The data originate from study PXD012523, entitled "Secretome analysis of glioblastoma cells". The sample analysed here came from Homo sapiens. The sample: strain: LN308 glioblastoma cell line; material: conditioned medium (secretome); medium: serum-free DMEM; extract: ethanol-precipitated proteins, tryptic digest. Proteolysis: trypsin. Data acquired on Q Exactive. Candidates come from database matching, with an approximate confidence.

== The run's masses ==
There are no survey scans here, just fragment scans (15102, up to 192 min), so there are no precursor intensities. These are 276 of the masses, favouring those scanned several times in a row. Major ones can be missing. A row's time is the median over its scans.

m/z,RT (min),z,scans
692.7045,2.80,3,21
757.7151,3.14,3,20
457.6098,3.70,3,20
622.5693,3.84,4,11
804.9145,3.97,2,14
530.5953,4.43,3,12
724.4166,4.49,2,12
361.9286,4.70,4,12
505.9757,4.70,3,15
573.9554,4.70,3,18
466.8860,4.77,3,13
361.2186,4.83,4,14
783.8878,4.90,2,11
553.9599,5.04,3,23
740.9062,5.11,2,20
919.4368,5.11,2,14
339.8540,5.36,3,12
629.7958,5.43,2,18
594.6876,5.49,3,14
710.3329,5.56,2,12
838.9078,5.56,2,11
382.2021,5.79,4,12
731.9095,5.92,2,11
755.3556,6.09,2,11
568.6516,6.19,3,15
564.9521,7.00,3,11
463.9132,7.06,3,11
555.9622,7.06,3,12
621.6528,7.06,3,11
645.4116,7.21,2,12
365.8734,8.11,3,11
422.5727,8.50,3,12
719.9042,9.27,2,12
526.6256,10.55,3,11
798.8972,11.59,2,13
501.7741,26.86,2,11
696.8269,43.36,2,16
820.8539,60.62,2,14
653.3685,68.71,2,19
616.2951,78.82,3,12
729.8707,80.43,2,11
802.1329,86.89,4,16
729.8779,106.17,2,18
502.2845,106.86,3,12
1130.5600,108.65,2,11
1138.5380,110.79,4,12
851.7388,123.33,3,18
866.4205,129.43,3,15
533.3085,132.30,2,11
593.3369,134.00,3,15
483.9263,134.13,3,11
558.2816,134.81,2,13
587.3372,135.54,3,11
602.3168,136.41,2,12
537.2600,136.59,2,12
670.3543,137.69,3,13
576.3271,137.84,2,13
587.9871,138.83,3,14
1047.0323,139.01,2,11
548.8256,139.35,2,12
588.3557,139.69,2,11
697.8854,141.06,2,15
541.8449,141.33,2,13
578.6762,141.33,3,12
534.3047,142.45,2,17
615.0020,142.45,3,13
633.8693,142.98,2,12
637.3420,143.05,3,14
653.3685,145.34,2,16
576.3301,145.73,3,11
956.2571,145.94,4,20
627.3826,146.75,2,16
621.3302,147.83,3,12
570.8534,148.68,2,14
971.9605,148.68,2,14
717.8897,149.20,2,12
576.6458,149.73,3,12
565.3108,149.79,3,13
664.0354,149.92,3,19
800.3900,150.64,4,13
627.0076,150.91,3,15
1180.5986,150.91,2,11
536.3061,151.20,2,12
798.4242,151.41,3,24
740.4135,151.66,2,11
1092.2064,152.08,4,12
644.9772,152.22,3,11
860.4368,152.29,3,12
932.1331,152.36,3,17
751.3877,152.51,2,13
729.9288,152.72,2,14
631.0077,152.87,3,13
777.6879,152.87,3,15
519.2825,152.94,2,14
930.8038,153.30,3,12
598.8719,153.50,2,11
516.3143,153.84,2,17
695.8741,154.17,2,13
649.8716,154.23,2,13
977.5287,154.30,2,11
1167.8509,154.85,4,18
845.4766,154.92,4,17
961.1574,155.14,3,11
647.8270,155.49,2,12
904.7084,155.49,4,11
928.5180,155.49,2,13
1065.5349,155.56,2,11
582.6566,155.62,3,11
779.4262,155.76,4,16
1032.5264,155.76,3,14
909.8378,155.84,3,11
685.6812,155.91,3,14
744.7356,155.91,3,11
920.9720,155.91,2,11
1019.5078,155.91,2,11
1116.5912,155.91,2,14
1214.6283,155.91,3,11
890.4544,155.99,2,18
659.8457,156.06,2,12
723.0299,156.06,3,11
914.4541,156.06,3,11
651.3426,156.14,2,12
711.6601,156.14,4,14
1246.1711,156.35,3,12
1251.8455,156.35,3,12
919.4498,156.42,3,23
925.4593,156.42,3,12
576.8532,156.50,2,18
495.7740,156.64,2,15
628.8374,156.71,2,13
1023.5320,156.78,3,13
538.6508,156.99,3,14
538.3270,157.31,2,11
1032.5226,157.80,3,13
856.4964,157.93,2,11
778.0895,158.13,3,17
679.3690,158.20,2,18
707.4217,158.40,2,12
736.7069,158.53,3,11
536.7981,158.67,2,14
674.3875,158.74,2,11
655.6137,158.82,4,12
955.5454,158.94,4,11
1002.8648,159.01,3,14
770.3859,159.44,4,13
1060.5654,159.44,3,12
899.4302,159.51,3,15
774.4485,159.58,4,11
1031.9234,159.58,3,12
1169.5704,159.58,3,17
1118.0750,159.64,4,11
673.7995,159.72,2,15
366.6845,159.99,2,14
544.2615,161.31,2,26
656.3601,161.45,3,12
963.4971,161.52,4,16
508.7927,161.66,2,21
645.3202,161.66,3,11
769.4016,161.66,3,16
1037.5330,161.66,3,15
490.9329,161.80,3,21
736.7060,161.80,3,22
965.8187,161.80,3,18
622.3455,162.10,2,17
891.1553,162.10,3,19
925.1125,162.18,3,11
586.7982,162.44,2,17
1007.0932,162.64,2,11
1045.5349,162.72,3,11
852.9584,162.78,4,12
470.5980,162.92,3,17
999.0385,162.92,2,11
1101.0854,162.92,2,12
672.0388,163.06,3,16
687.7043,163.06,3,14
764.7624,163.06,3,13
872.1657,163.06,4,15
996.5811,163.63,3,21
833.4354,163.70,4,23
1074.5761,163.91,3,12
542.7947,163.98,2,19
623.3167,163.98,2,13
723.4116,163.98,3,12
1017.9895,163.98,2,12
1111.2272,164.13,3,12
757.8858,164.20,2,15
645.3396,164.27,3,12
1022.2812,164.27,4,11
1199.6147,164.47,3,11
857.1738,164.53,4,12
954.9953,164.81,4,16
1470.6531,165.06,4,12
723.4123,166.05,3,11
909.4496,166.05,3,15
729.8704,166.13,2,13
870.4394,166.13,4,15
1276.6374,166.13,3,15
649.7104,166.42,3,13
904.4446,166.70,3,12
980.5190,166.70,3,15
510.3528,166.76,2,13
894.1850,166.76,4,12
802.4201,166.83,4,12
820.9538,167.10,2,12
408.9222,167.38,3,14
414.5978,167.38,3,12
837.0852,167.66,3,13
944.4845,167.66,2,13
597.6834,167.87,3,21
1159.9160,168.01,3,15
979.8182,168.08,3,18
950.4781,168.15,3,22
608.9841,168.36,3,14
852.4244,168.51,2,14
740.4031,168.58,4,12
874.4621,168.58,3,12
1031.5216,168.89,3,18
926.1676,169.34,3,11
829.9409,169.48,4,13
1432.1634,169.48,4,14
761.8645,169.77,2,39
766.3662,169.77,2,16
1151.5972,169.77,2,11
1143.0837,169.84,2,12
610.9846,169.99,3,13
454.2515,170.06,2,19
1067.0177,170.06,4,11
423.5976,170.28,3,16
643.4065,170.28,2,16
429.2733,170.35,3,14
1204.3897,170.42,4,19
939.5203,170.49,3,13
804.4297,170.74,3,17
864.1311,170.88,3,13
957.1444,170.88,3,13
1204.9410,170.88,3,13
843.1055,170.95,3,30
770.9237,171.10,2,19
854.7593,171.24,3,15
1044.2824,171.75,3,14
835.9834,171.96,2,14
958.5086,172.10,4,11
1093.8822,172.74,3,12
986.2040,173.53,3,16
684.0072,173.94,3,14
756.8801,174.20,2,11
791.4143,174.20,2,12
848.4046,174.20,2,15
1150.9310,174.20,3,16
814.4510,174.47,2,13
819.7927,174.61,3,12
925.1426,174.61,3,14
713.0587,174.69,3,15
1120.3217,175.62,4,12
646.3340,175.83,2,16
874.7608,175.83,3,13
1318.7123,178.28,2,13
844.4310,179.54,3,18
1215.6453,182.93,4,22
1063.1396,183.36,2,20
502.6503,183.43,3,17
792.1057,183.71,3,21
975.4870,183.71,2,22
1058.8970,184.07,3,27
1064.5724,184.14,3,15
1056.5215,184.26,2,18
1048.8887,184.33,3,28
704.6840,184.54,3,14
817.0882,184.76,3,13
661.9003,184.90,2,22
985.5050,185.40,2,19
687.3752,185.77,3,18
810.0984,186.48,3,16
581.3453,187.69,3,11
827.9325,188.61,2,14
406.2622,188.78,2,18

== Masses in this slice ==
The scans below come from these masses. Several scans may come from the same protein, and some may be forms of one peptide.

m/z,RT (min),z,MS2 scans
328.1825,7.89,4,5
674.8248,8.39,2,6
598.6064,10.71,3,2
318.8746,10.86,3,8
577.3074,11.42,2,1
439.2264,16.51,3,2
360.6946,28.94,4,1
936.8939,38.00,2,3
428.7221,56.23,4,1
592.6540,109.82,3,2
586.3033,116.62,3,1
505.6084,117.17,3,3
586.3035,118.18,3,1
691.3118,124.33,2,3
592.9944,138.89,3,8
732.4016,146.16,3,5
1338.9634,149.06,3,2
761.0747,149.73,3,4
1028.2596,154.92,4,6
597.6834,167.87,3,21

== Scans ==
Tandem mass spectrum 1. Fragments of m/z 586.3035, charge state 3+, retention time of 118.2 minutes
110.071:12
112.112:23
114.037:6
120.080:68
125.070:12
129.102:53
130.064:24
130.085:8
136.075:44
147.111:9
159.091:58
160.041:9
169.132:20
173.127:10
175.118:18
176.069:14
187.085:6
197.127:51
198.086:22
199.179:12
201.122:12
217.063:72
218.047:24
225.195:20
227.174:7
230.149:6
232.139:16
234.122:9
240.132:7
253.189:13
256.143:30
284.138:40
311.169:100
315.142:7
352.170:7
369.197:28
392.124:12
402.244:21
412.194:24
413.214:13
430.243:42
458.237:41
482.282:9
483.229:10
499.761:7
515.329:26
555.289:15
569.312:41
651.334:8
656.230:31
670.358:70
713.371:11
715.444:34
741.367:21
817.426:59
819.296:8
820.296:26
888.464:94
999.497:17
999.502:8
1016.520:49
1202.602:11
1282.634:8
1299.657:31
Explained peaks: {"y_1": 175.118, "y_2": 232.139, "y_4": 402.244, "y_5": 515.329, "y_10": 888.464, "y_11": 1016.520, "b_5": 413.214, "y_11-17": 999.497, "y_11-18^2": 499.761}
Proposed peptide: VAGQGGLASQGGGDSLLGGR
P(correct): 90%
Protein: Isoform 5 of Immunoglobulin-like and fibronectin type III domain-containing protein 1 (IGFN1, Q86VF2-5)

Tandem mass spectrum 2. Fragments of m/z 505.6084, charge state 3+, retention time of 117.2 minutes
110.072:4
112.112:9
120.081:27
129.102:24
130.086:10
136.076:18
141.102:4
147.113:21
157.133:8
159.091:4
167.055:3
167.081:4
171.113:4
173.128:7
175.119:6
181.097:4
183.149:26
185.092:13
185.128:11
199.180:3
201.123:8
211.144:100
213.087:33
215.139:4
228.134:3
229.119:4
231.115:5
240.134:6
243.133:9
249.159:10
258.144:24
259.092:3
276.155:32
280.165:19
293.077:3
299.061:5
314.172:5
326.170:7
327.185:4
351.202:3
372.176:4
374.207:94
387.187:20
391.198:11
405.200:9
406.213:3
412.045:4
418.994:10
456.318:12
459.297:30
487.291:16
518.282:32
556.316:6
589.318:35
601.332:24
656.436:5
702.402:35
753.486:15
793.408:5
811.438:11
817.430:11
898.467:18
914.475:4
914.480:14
Explained peaks: {"y_1": 147.113, "y_2": 276.155, "y_3": 405.200, "y_4": 518.282, "y_5": 589.318, "y_6": 702.402, "y_7": 817.430, "y_8": 914.480, "b_2": 211.144, "b_3": 374.207, "b_4": 487.291, "b_5": 601.332, "y_1-18": 129.102, "y_1-17": 130.086, "y_2-18": 258.144, "y_3-18": 387.187, "a_1": 112.112, "a_2": 183.149, "a_4": 459.297, "int. LA-28": 157.133, "int. PD-28": 185.092, "int. LA": 185.128, "int. DL-28": 201.123, "int. PD": 213.087, "int. LE-28": 215.139, "int. IN": 228.134, "int. DL": 229.119, "int. LE": 243.133, "int. EE": 259.092, "int. ALE": 314.172, "int. PDL": 326.170, "int. LEE": 372.176, "int. YIN": 391.198, "imm. Y": 136.076}
Proposed peptide: [+26.0157]-LAYINPDLALEEK
P(correct): 90%
Protein: Stress-induced-phosphoprotein 1 (STIP1, P31948)

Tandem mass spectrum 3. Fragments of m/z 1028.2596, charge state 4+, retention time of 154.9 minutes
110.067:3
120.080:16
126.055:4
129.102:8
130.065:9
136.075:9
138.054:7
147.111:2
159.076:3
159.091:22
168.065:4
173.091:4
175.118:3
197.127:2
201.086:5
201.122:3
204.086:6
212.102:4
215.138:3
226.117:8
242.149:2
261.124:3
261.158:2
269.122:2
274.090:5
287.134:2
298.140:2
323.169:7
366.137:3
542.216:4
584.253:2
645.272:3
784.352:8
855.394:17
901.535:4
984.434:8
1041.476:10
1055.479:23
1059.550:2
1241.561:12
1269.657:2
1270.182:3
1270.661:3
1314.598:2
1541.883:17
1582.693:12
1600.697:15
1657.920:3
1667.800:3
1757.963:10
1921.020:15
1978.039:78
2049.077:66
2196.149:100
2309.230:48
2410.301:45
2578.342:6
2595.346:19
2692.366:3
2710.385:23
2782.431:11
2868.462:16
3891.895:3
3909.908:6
Explained peaks: {"y_1": 175.118, "y_13": 1541.883, "y_15": 1757.963, "y_16": 1921.020, "y_17": 1978.039, "y_18": 2049.077, "y_19": 2196.149, "y_20": 2309.230, "y_21": 2410.301, "y_22^2": 1269.657, "y_23": 2595.346, "y_24": 2710.385, "y_26": 2868.462, "b_2": 201.086, "b_3": 298.140, "b_9": 984.434, "b_10": 1055.479, "b_11": 1241.561, "y_23-17": 2578.342, "y_24-18": 2692.366, "y_35-17": 3891.895, "a_2": 173.091, "int. SA": 159.076, "int. TL-18": 197.127, "int. SL": 201.122, "int. TL": 215.138, "int. PQ": 226.117, "int. LF": 261.158, "int. GQT-18": 269.122, "int. GQT": 287.134, "int. PPQ": 323.169, "imm. F": 120.080, "imm. Y": 136.075, "imm. W": 159.091}
Proposed peptide: AEPPQC[+57.0215]TSLAWSADGQTLFAGYTDNLVRVWQVTIGTR isolated at M+1
P(correct): 90%
Protein: Small ribosomal subunit protein RACK1 (RACK1, P63244)

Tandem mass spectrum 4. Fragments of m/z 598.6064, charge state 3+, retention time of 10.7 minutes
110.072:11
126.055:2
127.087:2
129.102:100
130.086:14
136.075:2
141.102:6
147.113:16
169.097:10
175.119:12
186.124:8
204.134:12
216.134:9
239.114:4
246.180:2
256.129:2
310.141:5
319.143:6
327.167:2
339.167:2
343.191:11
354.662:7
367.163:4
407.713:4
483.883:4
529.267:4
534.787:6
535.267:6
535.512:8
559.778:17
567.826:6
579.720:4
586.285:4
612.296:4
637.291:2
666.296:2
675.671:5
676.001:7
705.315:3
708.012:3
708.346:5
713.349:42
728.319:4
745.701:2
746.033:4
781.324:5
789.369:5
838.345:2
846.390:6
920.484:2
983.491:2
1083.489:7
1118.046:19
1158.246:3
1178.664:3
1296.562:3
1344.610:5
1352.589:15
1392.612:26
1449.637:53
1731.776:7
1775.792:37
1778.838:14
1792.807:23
Explained peaks: {"y_1": 147.113, "y_2": 246.180, "y_5": 666.296, "y_6": 781.324, "y_9": 1083.489, "y_11": 1352.589, "y_12": 1449.637, "y_12^3": 483.883, "y_13^2": 789.369, "y_1-18": 129.102, "y_1-17": 130.086, "b_3-18": 327.167}
Proposed peptide: ESKPPD[+57.0215]SSKDEC[+57.0215]MVK
P(correct): 45%
Other contenders: ESKPPDSSK[+57.0215]DEC[+57.0215]MVK, 25%
The site of the modification is ambiguous.
Protein: Serotransferrin (TF, Q29443, Bos taurus), a common contaminant, if the peptide is right

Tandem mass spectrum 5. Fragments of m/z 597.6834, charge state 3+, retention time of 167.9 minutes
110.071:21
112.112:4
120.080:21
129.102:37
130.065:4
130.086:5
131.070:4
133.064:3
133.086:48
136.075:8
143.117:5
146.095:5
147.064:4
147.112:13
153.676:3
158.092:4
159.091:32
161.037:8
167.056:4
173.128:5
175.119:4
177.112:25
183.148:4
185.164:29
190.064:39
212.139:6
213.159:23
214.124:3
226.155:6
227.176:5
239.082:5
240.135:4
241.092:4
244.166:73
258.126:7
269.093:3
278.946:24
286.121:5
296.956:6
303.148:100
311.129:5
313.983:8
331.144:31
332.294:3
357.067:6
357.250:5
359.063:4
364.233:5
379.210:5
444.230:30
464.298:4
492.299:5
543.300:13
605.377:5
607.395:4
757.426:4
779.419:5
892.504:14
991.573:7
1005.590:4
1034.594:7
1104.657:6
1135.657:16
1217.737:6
Explained peaks: {"y_1": 147.112, "y_2": 244.166, "y_3": 357.250, "y_5": 607.395, "y_8": 1034.594, "y_9": 1135.657, "b_2": 331.144, "b_3": 444.230, "b_4": 543.300, "b_6": 757.426, "y_1-18": 129.102, "y_1-17": 130.086, "y_2-18": 226.155, "a_1": 190.064, "a_2": 303.148, "int. LV-28": 185.164, "int. LV": 213.159, "int. IL": 227.176, "int. HLI": 364.233, "int. IQH": 379.210, "imm. H": 110.071, "imm. W": 159.091}
Proposed peptide: [+57.0215]-C[+57.0215]ILVITWIQHLIPK
P(correct): 70%
Protein: Proteasome activator complex subunit 2 (PSME2, Q9UL46), if the peptide is right

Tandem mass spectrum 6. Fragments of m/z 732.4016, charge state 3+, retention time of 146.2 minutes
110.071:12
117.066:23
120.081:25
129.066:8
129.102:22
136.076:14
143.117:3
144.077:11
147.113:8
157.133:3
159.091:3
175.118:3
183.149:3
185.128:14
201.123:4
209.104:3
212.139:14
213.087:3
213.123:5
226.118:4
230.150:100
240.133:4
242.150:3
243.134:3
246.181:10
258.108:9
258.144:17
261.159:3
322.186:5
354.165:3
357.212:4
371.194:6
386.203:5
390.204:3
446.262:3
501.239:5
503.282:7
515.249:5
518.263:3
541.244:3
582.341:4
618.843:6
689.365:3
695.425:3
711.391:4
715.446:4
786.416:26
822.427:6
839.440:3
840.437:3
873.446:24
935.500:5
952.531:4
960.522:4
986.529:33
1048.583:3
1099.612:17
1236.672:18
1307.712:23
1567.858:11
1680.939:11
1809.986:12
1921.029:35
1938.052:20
Explained peaks: {"y_1": 147.113, "y_2": 246.181, "y_4": 446.262, "y_5": 503.282, "y_6": 689.365, "y_7": 786.416, "y_8": 873.446, "y_9": 986.529, "y_10": 1099.612, "y_11": 1236.672, "y_11^2": 618.843, "y_12": 1307.712, "y_14": 1567.858, "y_15": 1680.939, "y_16": 1809.986, "y_17": 1938.052, "b_2": 258.144, "b_3": 386.203, "b_4": 515.249, "y_1-18": 129.102, "y_3-18": 357.212, "y_17-17": 1921.029, "y_17-18^2": 960.522, "b_2-18": 240.133, "a_1": 117.066, "a_2": 230.150, "int. GA": 129.066, "int. LA-28": 157.133, "int. LA": 185.128, "int. LS": 201.123, "int. AH": 209.104, "int. LQ": 242.150, "int. EL": 243.134, "int. QE": 258.108, "int. LF": 261.159, "int. LAH": 322.186, "int. LQE": 371.194, "int. ELF": 390.204, "int. QELF": 518.263, "int. PWGAE": 541.244, "imm. H": 110.071, "imm. F": 120.081, "imm. W": 159.091}
Proposed peptide: [+57.0215]-SLQELFLAHILSPWGAEVK
P(correct): 70%
Protein: Poly [ADP-ribose] polymerase 1 (PARP1, P09874), if the peptide is right

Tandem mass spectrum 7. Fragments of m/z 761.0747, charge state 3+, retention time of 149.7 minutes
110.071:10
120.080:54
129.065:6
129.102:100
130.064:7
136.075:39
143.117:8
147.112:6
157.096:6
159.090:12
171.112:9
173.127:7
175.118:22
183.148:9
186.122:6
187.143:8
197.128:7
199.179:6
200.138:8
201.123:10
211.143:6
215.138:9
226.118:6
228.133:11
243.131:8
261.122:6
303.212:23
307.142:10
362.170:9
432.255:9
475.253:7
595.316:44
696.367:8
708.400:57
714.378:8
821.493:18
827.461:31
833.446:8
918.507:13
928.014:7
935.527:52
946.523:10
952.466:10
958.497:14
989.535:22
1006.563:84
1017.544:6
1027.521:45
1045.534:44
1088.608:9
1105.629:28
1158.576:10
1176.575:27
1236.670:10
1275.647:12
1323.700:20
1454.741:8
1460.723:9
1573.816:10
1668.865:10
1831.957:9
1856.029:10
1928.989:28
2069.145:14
Explained peaks: {"y_1": 175.118, "y_2": 303.212, "y_3": 432.255, "y_4": 595.316, "y_5": 708.400, "y_7": 935.527, "y_8": 1006.563, "y_9": 1105.629, "y_10": 1236.670, "y_11": 1323.700, "y_12": 1454.741, "y_14": 1668.865, "y_16": 1928.989, "b_6": 714.378, "b_7": 827.461, "b_8": 958.497, "b_9": 1045.534, "b_10": 1176.575, "b_11": 1275.647, "b_13": 1460.723, "b_14": 1573.816, "y_7-17": 918.507, "y_8-17": 989.535, "y_9-17": 1088.608, "b_6-18": 696.367, "b_9-18": 1027.521, "a_2": 197.128, "a_9": 1017.544, "int. VA-28": 143.117, "int. VA": 171.112, "int. TL-28": 187.143, "int. NL-28": 200.138, "int. TL": 215.138, "int. NL": 228.133, "int. PY": 261.122, "int. PYT": 362.170, "int. PYTL": 475.253, "imm. Y": 136.075}
Proposed peptide: [-17.0265]-QIKPYTLMSMVANLLYEKR
P(correct): 99%
Protein: Proteasome subunit beta type-3 (PSMB3, P49720)

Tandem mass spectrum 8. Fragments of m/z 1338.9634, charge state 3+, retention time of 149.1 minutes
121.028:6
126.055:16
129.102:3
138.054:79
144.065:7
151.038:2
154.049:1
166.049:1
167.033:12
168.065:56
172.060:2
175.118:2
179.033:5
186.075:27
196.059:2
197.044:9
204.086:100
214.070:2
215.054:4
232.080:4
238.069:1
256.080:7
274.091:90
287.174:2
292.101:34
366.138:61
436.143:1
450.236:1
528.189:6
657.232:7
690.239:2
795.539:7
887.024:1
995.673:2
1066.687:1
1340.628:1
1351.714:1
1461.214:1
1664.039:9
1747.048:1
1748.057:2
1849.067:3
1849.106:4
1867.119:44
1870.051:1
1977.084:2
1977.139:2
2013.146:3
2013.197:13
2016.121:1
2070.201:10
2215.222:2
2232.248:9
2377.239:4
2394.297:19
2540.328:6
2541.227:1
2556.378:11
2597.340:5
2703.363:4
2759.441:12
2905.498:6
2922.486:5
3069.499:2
Explained peaks: {"y_1": 175.118, "y_7": 795.539, "y_9": 995.673, "y_10": 1066.687, "HexNAc fragment oxonium": 138.054, "HexNAc fragment oxonium": 144.065, "HexNAc-2H2O oxonium": 168.065, "HexNAc-H2O oxonium": 186.075, "HexNAc oxonium": 204.086, "NeuAc-H2O oxonium": 274.091, "NeuAc oxonium": 292.101, "HexHexNAc oxonium": 366.138, "Hex2HexNAc oxonium": 528.189, "HexHexNAcNeuAc oxonium": 657.232, "Y0": 1664.039, "Y1": 1867.119, "Y1+Fuc": 2013.197, "Y2": 2070.201, "Y3": 2232.248, "Y4": 2394.297, "Y5": 2556.378}
Proposed peptide: ELKLN[+2350.8304]ASLPALLLIR
P(correct): 90%
Protein: V-type proton ATPase subunit S1 (ATP6AP1, Q15904)

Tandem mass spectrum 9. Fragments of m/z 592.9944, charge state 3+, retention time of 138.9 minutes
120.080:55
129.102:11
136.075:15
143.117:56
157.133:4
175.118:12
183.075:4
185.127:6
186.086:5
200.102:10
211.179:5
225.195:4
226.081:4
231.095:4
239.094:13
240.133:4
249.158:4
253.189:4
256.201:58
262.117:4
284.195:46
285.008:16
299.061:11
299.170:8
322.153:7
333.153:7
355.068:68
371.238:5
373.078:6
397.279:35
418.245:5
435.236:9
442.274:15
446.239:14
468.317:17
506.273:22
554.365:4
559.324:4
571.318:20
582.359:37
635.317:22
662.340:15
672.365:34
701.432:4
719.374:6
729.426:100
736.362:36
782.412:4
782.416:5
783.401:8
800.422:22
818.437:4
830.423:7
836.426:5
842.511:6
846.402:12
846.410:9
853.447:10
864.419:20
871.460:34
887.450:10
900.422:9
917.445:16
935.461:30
Explained peaks: {"y_1": 175.118, "y_2": 322.153, "y_3": 435.236, "y_4": 506.273, "y_5": 635.317, "y_6": 736.362, "y_7": 864.419, "y_8": 935.461, "b_2": 284.195, "b_3": 397.279, "b_4": 468.317, "b_5": 582.359, "b_6": 729.426, "b_7": 842.511, "y_3-64": 371.238, "y_4-64": 442.274, "y_5-64": 571.318, "y_6-64": 672.365, "y_7-64": 800.422, "y_7-18": 846.410, "y_8-64": 871.460, "y_8-18": 917.445, "a_1": 143.117, "a_2": 256.201, "a_5": 554.365, "a_6": 701.432, "int. LA-28": 157.133, "int. LA": 185.127, "int. AN": 186.086, "int. AQ": 200.102, "int. TE": 231.095, "int. NF": 262.117, "int. LAN": 299.170, "int. ANF": 333.153, "int. LANF": 446.239, "imm. F": 120.080}
Proposed peptide: [+57.0215]-ILLANFLAQTEALM[+15.9949]R
P(correct): 75%
Protein: Glucose-6-phosphate isomerase (GPI, P06744), if the peptide is right

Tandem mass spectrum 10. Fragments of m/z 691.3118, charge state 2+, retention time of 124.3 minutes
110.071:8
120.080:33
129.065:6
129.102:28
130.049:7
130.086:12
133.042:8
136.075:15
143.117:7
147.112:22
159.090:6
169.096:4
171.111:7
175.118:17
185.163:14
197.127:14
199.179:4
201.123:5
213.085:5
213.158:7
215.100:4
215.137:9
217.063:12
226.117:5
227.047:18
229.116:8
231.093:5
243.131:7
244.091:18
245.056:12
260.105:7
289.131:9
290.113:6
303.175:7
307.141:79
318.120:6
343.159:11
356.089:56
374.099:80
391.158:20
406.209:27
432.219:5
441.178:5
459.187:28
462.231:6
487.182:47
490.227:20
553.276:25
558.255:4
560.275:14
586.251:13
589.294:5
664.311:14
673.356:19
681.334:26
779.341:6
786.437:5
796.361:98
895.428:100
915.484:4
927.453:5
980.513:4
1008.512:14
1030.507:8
Explained peaks: {"y_1": 147.112, "y_2": 307.141, "y_3": 406.209, "y_4": 553.276, "y_5": 681.334, "y_6": 796.361, "y_7": 895.428, "y_8": 1008.512, "b_2": 245.056, "b_3": 374.099, "b_4": 487.182, "b_5": 586.251, "y_1-18": 129.102, "y_1-17": 130.086, "y_2-18": 289.131, "y_2-17": 290.113, "y_5-17": 664.311, "y_6-17": 779.341, "y_9-18^2": 560.275, "b_2-18": 227.047, "b_3-18": 356.089, "a_2": 217.063, "a_4": 459.187, "a_5": 558.255, "int. IV-28": 185.163, "int. IV": 213.158, "int. VD": 215.100, "int. EI-28": 215.137, "int. EI": 243.131, "int. DQ": 244.091, "int. VC[+57.0215]": 260.105, "int. VDQ": 343.159, "int. DQF": 391.158, "int. VDQF": 490.227, "imm. F": 120.080, "imm. C(cam)": 133.042}
Proposed peptide: C[+39.9949]TEIVDQFVC[+57.0215]K
P(correct): 75%
Protein: Protein Wnt-5a (WNT5A, P41221), if the peptide is right

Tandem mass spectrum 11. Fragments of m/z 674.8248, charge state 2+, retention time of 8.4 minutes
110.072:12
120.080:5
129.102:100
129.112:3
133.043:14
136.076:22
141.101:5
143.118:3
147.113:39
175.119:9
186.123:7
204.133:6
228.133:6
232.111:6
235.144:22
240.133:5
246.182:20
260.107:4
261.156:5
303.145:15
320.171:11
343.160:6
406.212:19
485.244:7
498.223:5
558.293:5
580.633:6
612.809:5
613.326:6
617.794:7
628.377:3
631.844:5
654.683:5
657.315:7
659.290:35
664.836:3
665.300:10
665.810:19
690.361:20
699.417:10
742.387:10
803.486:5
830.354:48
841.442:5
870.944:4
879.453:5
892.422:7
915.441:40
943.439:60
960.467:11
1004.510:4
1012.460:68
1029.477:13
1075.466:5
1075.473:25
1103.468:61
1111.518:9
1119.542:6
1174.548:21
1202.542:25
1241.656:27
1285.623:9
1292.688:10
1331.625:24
Explained peaks: {"y_1": 147.113, "y_2": 246.182, "y_3": 406.212, "y_6": 690.361, "y_8": 892.422, "y_9": 1029.477, "b_2": 320.171, "b_5": 659.290, "b_7": 830.354, "b_8": 943.439, "b_9": 1103.468, "b_10": 1202.542, "y_1-18": 129.102, "y_9-17": 1012.460, "b_2-17": 303.145, "a_8": 915.441, "a_9": 1075.473, "a_10": 1174.548, "int. NL": 228.133, "int. C[+57.0215]V-28": 232.111, "int. C[+57.0215]V": 260.107, "imm. H": 110.072, "imm. C(cam)": 133.043, "imm. Y": 136.076}
Proposed peptide: YRHSDGNLC[+57.0215]VK
P(correct): 99%
Protein: Signal recognition particle 9 kDa protein (SRP9, P49458)

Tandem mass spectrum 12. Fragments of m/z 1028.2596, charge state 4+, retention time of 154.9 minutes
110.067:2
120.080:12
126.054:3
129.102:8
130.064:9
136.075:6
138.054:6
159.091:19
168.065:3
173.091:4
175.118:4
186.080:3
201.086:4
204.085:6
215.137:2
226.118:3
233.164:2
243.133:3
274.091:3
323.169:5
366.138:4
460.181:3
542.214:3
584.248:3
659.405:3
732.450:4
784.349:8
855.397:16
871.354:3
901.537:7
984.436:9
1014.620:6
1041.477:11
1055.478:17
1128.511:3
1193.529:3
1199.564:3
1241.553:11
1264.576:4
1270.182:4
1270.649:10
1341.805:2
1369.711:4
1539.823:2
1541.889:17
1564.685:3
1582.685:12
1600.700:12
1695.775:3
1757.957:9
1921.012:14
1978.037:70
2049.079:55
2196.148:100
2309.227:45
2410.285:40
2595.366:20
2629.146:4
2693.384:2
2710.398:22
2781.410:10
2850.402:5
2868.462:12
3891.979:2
Explained peaks: {"y_1": 175.118, "y_13": 1541.889, "y_15": 1757.957, "y_16": 1921.012, "y_17": 1978.037, "y_18": 2049.079, "y_19": 2196.148, "y_20": 2309.227, "y_21": 2410.285, "y_23": 2595.366, "y_24": 2710.398, "y_25": 2781.410, "y_26": 2868.462, "b_2": 201.086, "b_8": 871.354, "b_9": 984.436, "b_10": 1055.478, "b_11": 1241.553, "y_24-17": 2693.384, "y_26-18": 2850.402, "a_2": 173.091, "int. TL": 215.137, "int. PQ": 226.118, "int. PPQ": 323.169, "int. WSAD": 460.181, "int. PPQC[+57.0215]T": 584.248, "imm. F": 120.080, "imm. Y": 136.075, "imm. W": 159.091}
Proposed peptide: AEPPQC[+57.0215]TSLAWSADGQTLFAGYTDNLVRVWQVTIGTR isolated at M+1
P(correct): 90%
Protein: Small ribosomal subunit protein RACK1 (RACK1, P63244)

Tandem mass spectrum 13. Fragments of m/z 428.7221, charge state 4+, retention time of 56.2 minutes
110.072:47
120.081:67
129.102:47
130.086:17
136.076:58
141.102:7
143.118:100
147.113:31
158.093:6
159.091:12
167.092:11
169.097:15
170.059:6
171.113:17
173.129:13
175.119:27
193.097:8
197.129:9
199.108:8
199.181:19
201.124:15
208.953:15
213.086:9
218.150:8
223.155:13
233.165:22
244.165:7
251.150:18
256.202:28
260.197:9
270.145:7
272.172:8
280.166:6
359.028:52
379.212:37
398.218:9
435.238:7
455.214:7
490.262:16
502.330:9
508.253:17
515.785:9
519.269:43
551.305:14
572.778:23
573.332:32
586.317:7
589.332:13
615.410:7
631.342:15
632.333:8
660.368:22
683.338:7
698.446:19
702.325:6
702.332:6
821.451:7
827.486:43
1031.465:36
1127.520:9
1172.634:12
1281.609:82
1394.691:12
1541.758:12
Explained peaks: {"y_1": 175.119, "y_3": 379.212, "y_4": 508.253, "y_5": 702.332, "y_8": 1031.465, "y_9^2": 572.778, "y_10": 1281.609, "y_11": 1394.691, "y_12": 1541.758, "b_2": 171.113, "y_1-17": 158.093, "y_9-17": 1127.520, "a_2": 143.118, "int. FLH": 398.218, "imm. H": 110.072, "imm. F": 120.081}
Proposed peptide: GIFLHLSNQH[+57.0215]EFGR
P(correct): 75%
Protein: Multifunctional procollagen lysine hydroxylase and glycosyltransferase LH3 (PLOD3, O60568), if the peptide is right

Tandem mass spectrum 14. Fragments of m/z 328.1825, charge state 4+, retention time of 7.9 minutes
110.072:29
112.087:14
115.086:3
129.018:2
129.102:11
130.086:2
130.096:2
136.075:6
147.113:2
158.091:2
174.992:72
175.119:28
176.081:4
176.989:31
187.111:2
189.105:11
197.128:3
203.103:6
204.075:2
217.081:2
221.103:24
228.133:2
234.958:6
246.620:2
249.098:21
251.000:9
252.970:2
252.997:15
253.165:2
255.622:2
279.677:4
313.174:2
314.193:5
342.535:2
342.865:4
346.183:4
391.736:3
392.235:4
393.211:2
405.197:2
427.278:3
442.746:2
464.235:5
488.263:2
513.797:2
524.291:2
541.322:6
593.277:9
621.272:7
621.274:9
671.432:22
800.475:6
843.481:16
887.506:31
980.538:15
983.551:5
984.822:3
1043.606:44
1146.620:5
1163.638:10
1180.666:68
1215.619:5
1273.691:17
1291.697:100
Explained peaks: {"y_1": 175.119, "y_4^2": 279.677, "y_5": 671.432, "y_6": 800.475, "y_7": 887.506, "y_8": 1043.606, "y_9": 1180.666, "b_4^2": 255.622, "y_1-17": 158.091, "y_2-17": 314.193, "y_3-17": 427.278, "y_4-17": 541.322, "y_6-18^2": 391.736, "y_8-17^2": 513.797, "y_9-17": 1163.638, "b_2-18": 249.098, "b_3-18": 405.197, "b_3-18^2": 203.103, "b_4-18^2": 246.620, "b_5-18": 621.274, "int. SE": 217.081, "int. LN": 228.133, "imm. H": 110.072, "imm. R-17": 112.087}
Proposed peptide: EHRSELNLRR
P(correct): 99%
Protein: Glucose-6-phosphate isomerase (GPI, P06744)

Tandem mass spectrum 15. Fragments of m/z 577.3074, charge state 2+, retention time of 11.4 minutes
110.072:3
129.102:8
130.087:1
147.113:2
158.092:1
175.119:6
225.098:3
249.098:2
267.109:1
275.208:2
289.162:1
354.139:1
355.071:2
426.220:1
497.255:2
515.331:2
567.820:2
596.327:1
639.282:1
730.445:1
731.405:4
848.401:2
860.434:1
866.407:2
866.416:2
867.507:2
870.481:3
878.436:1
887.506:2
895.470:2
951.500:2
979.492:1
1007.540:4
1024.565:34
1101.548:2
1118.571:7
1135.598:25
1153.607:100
Compared with scan 14, this peptide measures about 156.10 Da lighter. Shared peaks include scan 14's y_1. Shifted by that mass: scan 14's y_5 to 515.331 (y_4 here), y_7 to 731.405 (y_6 here), y_8 to 887.506 (y_7 here), y_9 to 1024.565 (y_8 here).
Explained peaks: {"y_1": 175.119, "y_4": 515.331, "y_6": 731.405, "y_7": 887.506, "y_8": 1024.565, "b_2": 267.109, "b_5": 639.282, "b_7": 866.416, "b_8": 979.492, "y_1-17": 158.092, "y_7-17": 870.481, "y_8-17": 1007.540, "b_2-18": 249.098, "b_7-18": 848.401, "a_8": 951.500, "prec": 1153.607, "imm. H": 110.072}
Proposed peptide: EHRSELNLR
P(correct): 99%
Protein: Glucose-6-phosphate isomerase (GPI, P06744)

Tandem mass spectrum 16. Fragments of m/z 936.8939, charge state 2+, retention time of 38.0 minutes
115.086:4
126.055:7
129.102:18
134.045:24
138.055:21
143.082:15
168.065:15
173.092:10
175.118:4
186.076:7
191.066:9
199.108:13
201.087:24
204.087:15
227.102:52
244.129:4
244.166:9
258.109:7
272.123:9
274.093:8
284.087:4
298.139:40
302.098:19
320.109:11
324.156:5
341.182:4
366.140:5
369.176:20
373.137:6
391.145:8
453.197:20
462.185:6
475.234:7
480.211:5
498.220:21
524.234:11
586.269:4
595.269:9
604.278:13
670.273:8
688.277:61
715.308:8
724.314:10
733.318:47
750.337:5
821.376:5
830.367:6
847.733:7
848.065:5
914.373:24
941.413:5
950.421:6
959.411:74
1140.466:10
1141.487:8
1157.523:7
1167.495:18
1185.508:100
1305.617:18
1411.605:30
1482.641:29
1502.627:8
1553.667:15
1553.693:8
Explained peaks: {"y_1": 134.045, "y_2": 191.066, "y_3": 320.109, "y_4": 391.145, "y_5": 462.185, "y_7": 688.277, "y_9": 914.373, "y_11": 1140.466, "b_4": 475.234, "b_5": 604.278, "b_6": 733.318, "b_7": 830.367, "b_8": 959.411, "b_8^2": 480.211, "b_10": 1185.508, "b_12": 1411.605, "b_13": 1482.641, "b_14": 1553.667, "y_3-18": 302.098, "y_4-18": 373.137, "y_7-18": 670.273, "b_2-17": 199.108, "b_5-18": 586.269, "b_6-18": 715.308, "b_10-18": 1167.495, "int. AA-28": 115.086, "int. AA": 143.082, "int. EA-28": 173.092, "int. EA": 201.087, "int. EP": 227.102, "int. AEG": 258.109, "int. EAA": 272.123, "int. PEA": 298.139, "int. PEP": 324.156, "int. PEAA": 369.176, "int. EPEP": 453.197, "int. PEAAE": 498.220, "int. PEPEA": 524.234, "int. PEPEAA": 595.269}
Proposed peptide: KSC[+57.0215]VEEPEPEPEAAEGD
P(correct): 99%
Protein: Hepatoma-derived growth factor (HDGF, P51858)

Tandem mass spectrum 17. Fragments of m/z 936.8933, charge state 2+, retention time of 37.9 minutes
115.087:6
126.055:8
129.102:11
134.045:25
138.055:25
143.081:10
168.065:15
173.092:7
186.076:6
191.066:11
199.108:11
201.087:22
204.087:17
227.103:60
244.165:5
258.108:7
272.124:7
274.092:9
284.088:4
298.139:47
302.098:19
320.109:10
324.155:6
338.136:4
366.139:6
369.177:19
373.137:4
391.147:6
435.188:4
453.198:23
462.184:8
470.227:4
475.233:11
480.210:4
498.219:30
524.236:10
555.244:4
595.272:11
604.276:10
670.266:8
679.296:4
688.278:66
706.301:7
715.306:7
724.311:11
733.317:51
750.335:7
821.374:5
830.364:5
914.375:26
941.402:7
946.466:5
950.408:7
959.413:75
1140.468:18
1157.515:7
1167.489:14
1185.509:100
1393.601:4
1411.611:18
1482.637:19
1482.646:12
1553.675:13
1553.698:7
Same precursor as scan 16 and at about the same time. Recurring here: that scan's y_1, y_2, y_3, y_4, y_5, y_7, y_9 and y_11.
Explained peaks: {"y_1": 134.045, "y_2": 191.066, "y_3": 320.109, "y_4": 391.147, "y_5": 462.184, "y_7": 688.278, "y_9": 914.375, "y_11": 1140.468, "b_4": 475.233, "b_5": 604.276, "b_6": 733.317, "b_7": 830.364, "b_8": 959.413, "b_8^2": 480.210, "b_10": 1185.509, "b_12": 1411.611, "b_12^2": 706.301, "b_13": 1482.646, "b_14": 1553.675, "y_3-18": 302.098, "y_4-18": 373.137, "y_7-18": 670.266, "b_2-17": 199.108, "b_6-18": 715.306, "b_8-18": 941.402, "b_10-18": 1167.489, "b_12-18": 1393.601, "a_10": 1157.515, "int. AA-28": 115.087, "int. AA": 143.081, "int. EA-28": 173.092, "int. EA": 201.087, "int. EP": 227.103, "int. AEG": 258.108, "int. EAA": 272.124, "int. PEA": 298.139, "int. PEP": 324.155, "int. PEAA": 369.177, "int. EPEP": 453.198, "int. PEAAE": 498.219, "int. PEPEA": 524.236, "int. PEAAEG": 555.244, "int. PEPEAA": 595.272, "int. PEPEPE": 679.296}
Proposed peptide: KSC[+57.0215]VEEPEPEPEAAEGD
P(correct): 99%
Protein: Hepatoma-derived growth factor (HDGF, P51858)

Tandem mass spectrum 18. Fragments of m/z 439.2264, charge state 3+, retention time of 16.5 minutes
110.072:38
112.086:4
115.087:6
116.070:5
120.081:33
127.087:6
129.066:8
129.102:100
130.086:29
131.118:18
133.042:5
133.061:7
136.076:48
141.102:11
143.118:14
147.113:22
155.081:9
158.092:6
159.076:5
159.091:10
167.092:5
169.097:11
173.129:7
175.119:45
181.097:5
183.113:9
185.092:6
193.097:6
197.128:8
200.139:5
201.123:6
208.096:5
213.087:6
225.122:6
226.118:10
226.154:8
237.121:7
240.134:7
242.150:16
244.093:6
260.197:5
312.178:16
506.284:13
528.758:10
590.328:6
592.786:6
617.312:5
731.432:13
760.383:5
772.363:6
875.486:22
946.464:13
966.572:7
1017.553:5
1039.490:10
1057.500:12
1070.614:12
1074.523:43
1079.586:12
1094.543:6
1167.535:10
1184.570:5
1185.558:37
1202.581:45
Explained peaks: {"y_1": 175.119, "y_2": 312.178, "y_5": 760.383, "y_6": 946.464, "y_7": 1074.523, "y_8": 1202.581, "b_2": 242.150, "y_1-17": 158.092, "y_7-17": 1057.500, "y_7-18^2": 528.758, "y_8-18": 1184.570, "y_8-17": 1185.558, "y_8-18^2": 592.786, "b_2-17": 225.122, "imm. H": 110.072, "imm. R-17": 112.086, "imm. Y": 136.076, "imm. W": 159.091}
Proposed peptide: LQQWYREHR
P(correct): 99%
Protein: Glucose-6-phosphate isomerase (GPI, P06744)

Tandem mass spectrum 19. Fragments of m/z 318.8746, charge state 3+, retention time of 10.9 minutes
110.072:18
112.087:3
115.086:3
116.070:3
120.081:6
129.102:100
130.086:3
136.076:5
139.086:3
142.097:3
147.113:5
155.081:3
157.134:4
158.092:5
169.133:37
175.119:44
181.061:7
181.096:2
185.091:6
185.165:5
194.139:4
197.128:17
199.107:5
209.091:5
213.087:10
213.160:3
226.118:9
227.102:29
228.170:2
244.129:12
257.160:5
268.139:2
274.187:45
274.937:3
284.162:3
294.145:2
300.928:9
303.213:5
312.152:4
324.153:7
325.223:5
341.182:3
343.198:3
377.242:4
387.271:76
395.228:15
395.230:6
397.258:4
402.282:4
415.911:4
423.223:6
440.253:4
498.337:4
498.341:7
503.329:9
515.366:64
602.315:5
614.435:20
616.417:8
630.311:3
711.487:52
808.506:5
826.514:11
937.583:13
Explained peaks: {"y_1": 175.119, "y_2": 274.187, "y_3": 387.271, "y_3^2": 194.139, "y_4": 515.366, "y_5": 614.435, "y_6": 711.487, "y_7": 826.514, "b_2": 244.129, "b_3": 341.182, "b_4": 440.253, "y_1-17": 158.092, "y_2-17": 257.160, "y_4-17": 498.341, "y_7-18": 808.506, "b_2-18": 226.118, "b_2-17": 227.102, "b_3-17": 324.153, "b_4-17": 423.223, "int. PV-28": 169.133, "int. DP-28": 185.091, "int. IV-28": 185.165, "int. PV": 197.128, "int. DP": 213.087, "int. IV": 213.160, "int. VK": 228.170, "int. PVK": 325.223, "imm. R-17": 112.087}
Proposed peptide: KDPVKIVR
P(correct): 99%
Protein: Malignant T-cell-amplified sequence 1 (MCTS1, Q9ULC4) (or a close relative)

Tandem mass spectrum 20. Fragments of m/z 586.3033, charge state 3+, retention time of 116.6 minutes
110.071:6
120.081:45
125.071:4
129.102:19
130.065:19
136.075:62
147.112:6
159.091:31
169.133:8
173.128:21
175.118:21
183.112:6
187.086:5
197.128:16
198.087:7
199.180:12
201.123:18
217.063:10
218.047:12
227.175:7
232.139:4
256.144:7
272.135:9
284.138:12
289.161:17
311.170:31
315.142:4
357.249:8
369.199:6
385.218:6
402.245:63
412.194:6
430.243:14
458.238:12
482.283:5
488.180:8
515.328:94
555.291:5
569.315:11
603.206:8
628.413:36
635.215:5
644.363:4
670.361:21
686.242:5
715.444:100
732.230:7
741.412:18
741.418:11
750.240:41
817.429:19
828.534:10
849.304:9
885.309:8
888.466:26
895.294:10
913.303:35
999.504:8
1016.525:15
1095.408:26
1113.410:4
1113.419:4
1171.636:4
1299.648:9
The same precursor as scan 1, but 2 min earlier. The peaks in common include that scan's y_1, y_2, y_4 and y_5.
Explained peaks: {"y_1": 175.118, "y_2": 232.139, "y_3": 289.161, "y_4": 402.245, "y_5": 515.328, "y_3-17": 272.135, "y_4-17": 385.218}
Proposed peptide: VAGQGGLASQGGGDSLLGGR
P(correct): 90%
Protein: Isoform 5 of Immunoglobulin-like and fibronectin type III domain-containing protein 1 (IGFN1, Q86VF2-5)

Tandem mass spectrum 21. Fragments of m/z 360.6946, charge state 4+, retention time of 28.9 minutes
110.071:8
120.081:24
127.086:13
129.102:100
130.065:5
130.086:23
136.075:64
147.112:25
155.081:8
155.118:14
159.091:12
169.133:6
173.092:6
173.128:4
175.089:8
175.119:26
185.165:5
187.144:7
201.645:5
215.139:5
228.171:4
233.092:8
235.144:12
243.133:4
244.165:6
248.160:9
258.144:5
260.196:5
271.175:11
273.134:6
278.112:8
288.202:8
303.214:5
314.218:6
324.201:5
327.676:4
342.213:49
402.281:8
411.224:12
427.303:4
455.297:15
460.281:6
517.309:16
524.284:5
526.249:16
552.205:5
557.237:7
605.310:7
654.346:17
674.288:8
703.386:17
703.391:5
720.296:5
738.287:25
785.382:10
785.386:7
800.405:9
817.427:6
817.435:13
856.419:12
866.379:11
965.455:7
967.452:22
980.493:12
Explained peaks: {"y_1": 147.112, "y_2": 248.160, "y_3": 411.224, "y_4": 526.249, "y_5": 654.346, "y_5^2": 327.676, "y_6": 785.386, "y_7": 856.419, "b_3": 271.175, "b_4": 342.213, "b_5": 455.297, "y_1-18": 129.102, "y_1-17": 130.086, "y_8-18": 967.452, "b_3-18^2": 127.086, "b_4-18": 324.201, "a_4": 314.218, "a_5": 427.303, "imm. Y": 136.075}
Proposed peptide: KAAALEAMKDYTK
P(correct): 99%
Protein: Stress-induced-phosphoprotein 1 (STIP1, P31948)

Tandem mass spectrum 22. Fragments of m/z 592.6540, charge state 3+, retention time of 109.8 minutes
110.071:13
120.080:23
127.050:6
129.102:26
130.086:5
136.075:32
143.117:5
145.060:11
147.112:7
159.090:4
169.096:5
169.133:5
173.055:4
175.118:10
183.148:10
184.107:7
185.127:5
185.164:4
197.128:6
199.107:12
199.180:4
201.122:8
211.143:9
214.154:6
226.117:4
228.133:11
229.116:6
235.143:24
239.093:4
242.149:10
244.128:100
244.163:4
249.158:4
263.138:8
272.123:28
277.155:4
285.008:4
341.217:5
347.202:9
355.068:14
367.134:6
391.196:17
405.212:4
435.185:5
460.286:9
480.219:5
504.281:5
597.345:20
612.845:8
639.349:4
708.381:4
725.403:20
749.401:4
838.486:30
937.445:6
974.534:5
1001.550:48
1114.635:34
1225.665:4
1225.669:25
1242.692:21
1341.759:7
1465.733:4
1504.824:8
Explained peaks: {"y_1": 175.118, "y_3": 347.202, "y_4": 460.286, "y_5": 597.345, "y_6": 725.403, "y_7": 838.486, "y_8": 1001.550, "y_9": 1114.635, "y_10": 1242.692, "y_11": 1341.759, "y_12": 1504.824, "b_1": 173.055, "b_2": 272.123, "b_3": 435.185, "y_6-17": 708.381, "y_10-17": 1225.669, "y_10-18^2": 612.845, "a_1": 145.060, "a_2": 244.128, "int. QL-28": 214.154, "int. VQ": 228.133, "int. VY-28": 235.143, "int. QL": 242.149, "int. LY-28": 249.158, "int. VY": 263.138, "int. LY": 277.155, "int. VQL": 341.217, "int. YVQ": 391.196, "int. QLY": 405.212, "int. YVQL": 504.281, "imm. H": 110.071, "imm. Y": 136.075}
Proposed peptide: [+57.0215]-DVYVQLYLQHLTAR
P(correct): 85%
Protein: Lamina-associated polypeptide 2, isoforms beta/gamma (TMPO, P42167)

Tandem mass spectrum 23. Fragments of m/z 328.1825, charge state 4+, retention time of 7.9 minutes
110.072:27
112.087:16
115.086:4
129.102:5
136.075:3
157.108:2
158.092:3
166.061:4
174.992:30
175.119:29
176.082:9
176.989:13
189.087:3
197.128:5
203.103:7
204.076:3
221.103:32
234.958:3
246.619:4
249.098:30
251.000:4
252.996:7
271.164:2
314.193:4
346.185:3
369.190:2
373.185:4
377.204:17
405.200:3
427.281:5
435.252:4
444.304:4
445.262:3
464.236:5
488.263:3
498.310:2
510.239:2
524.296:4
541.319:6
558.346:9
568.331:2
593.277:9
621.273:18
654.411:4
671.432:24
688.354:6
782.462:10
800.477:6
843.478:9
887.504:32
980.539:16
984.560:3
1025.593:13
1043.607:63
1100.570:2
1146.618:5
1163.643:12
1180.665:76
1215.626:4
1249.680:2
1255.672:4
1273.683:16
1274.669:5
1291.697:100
The same precursor as scan 14 and at about the same time. Recurring here: scan 14's y_1, y_5, y_6, y_7, y_8 and y_9.
Explained peaks: {"y_1": 175.119, "y_3": 444.304, "y_4": 558.346, "y_5": 671.432, "y_6": 800.477, "y_7": 887.504, "y_8": 1043.607, "y_9": 1180.665, "b_4": 510.239, "y_1-18": 157.108, "y_1-17": 158.092, "y_2-17": 314.193, "y_3-17": 427.281, "y_4-17": 541.319, "y_4-17^2": 271.164, "y_6-18": 782.462, "y_7-18^2": 435.252, "y_8-18": 1025.593, "y_9-17": 1163.643, "b_2-18": 249.098, "b_3-18": 405.200, "b_3-18^2": 203.103, "b_4-18^2": 246.619, "b_5-18": 621.273, "int. RSE": 373.185, "imm. H": 110.072, "imm. R-17": 112.087}
Proposed peptide: EHRSELNLRR
P(correct): 99%
Protein: Glucose-6-phosphate isomerase (GPI, P06744)

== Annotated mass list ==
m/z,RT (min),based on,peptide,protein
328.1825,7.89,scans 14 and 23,EHRSELNLRR,GPI
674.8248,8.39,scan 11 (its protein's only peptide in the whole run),YRHSDGNLC[+57.0215]VK,SRP9 (rests on one peptide)
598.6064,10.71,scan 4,ESKPPD[+57.0215]SSKDEC[+57.0215]MVK (only a guess),"TF of Bos taurus, a contaminant, if the peptide is right"
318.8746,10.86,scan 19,KDPVKIVR,MCTS1 (or a close relative)
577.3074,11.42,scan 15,EHRSELNLR,GPI
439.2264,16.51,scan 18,LQQWYREHR,GPI
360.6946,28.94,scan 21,KAAALEAMKDYTK,STIP1
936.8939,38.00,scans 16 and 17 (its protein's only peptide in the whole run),KSC[+57.0215]VEEPEPEPEAAEGD,HDGF (rests on one peptide)
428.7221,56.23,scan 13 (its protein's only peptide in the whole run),GIFLHLSNQH[+57.0215]EFGR (uncertain),"PLOD3, if the peptide is right (rests on one peptide)"
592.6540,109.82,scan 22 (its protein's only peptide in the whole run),[+57.0215]-DVYVQLYLQHLTAR,TMPO (rests on one peptide)
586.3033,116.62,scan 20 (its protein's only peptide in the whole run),VAGQGGLASQGGGDSLLGGR,IGFN1 (rests on one peptide)
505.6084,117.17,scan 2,[+26.0157]-LAYINPDLALEEK,STIP1
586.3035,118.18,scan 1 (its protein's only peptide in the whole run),VAGQGGLASQGGGDSLLGGR,IGFN1 (rests on one peptide)
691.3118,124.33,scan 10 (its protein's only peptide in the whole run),C[+39.9949]TEIVDQFVC[+57.0215]K (uncertain),"WNT5A, if the peptide is right (rests on one peptide)"
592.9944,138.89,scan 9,[+57.0215]-ILLANFLAQTEALM[+15.9949]R (uncertain),"GPI, if the peptide is right"
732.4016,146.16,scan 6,[+57.0215]-SLQELFLAHILSPWGAEVK (uncertain),"PARP1, if the peptide is right"
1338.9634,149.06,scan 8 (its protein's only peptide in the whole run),ELKLN[+2350.8304]ASLPALLLIR,ATP6AP1 (rests on one peptide)
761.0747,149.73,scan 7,[-17.0265]-QIKPYTLMSMVANLLYEKR,PSMB3
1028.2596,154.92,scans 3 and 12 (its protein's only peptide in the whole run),AEPPQC[+57.0215]TSLAWSADGQTLFAGYTDNLVRVWQVTIGTR isolated at M+1,RACK1 (rests on one peptide)
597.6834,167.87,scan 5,[+57.0215]-C[+57.0215]ILVITWIQHLIPK (uncertain),"PSME2, if the peptide is right"

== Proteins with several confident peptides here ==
- Scans 2 and 21: 2 peptides of Stress-induced-phosphoprotein 1 (STIP1, P31948). These scans cover residues 352-364 and 434-446 of its 543 residues.
- Scans 14, 15, 18 and 23: 3 peptides of Glucose-6-phosphate isomerase (GPI, P06744). These scans cover residues 13-28 of its 558 residues. Scan 9 may belong here too.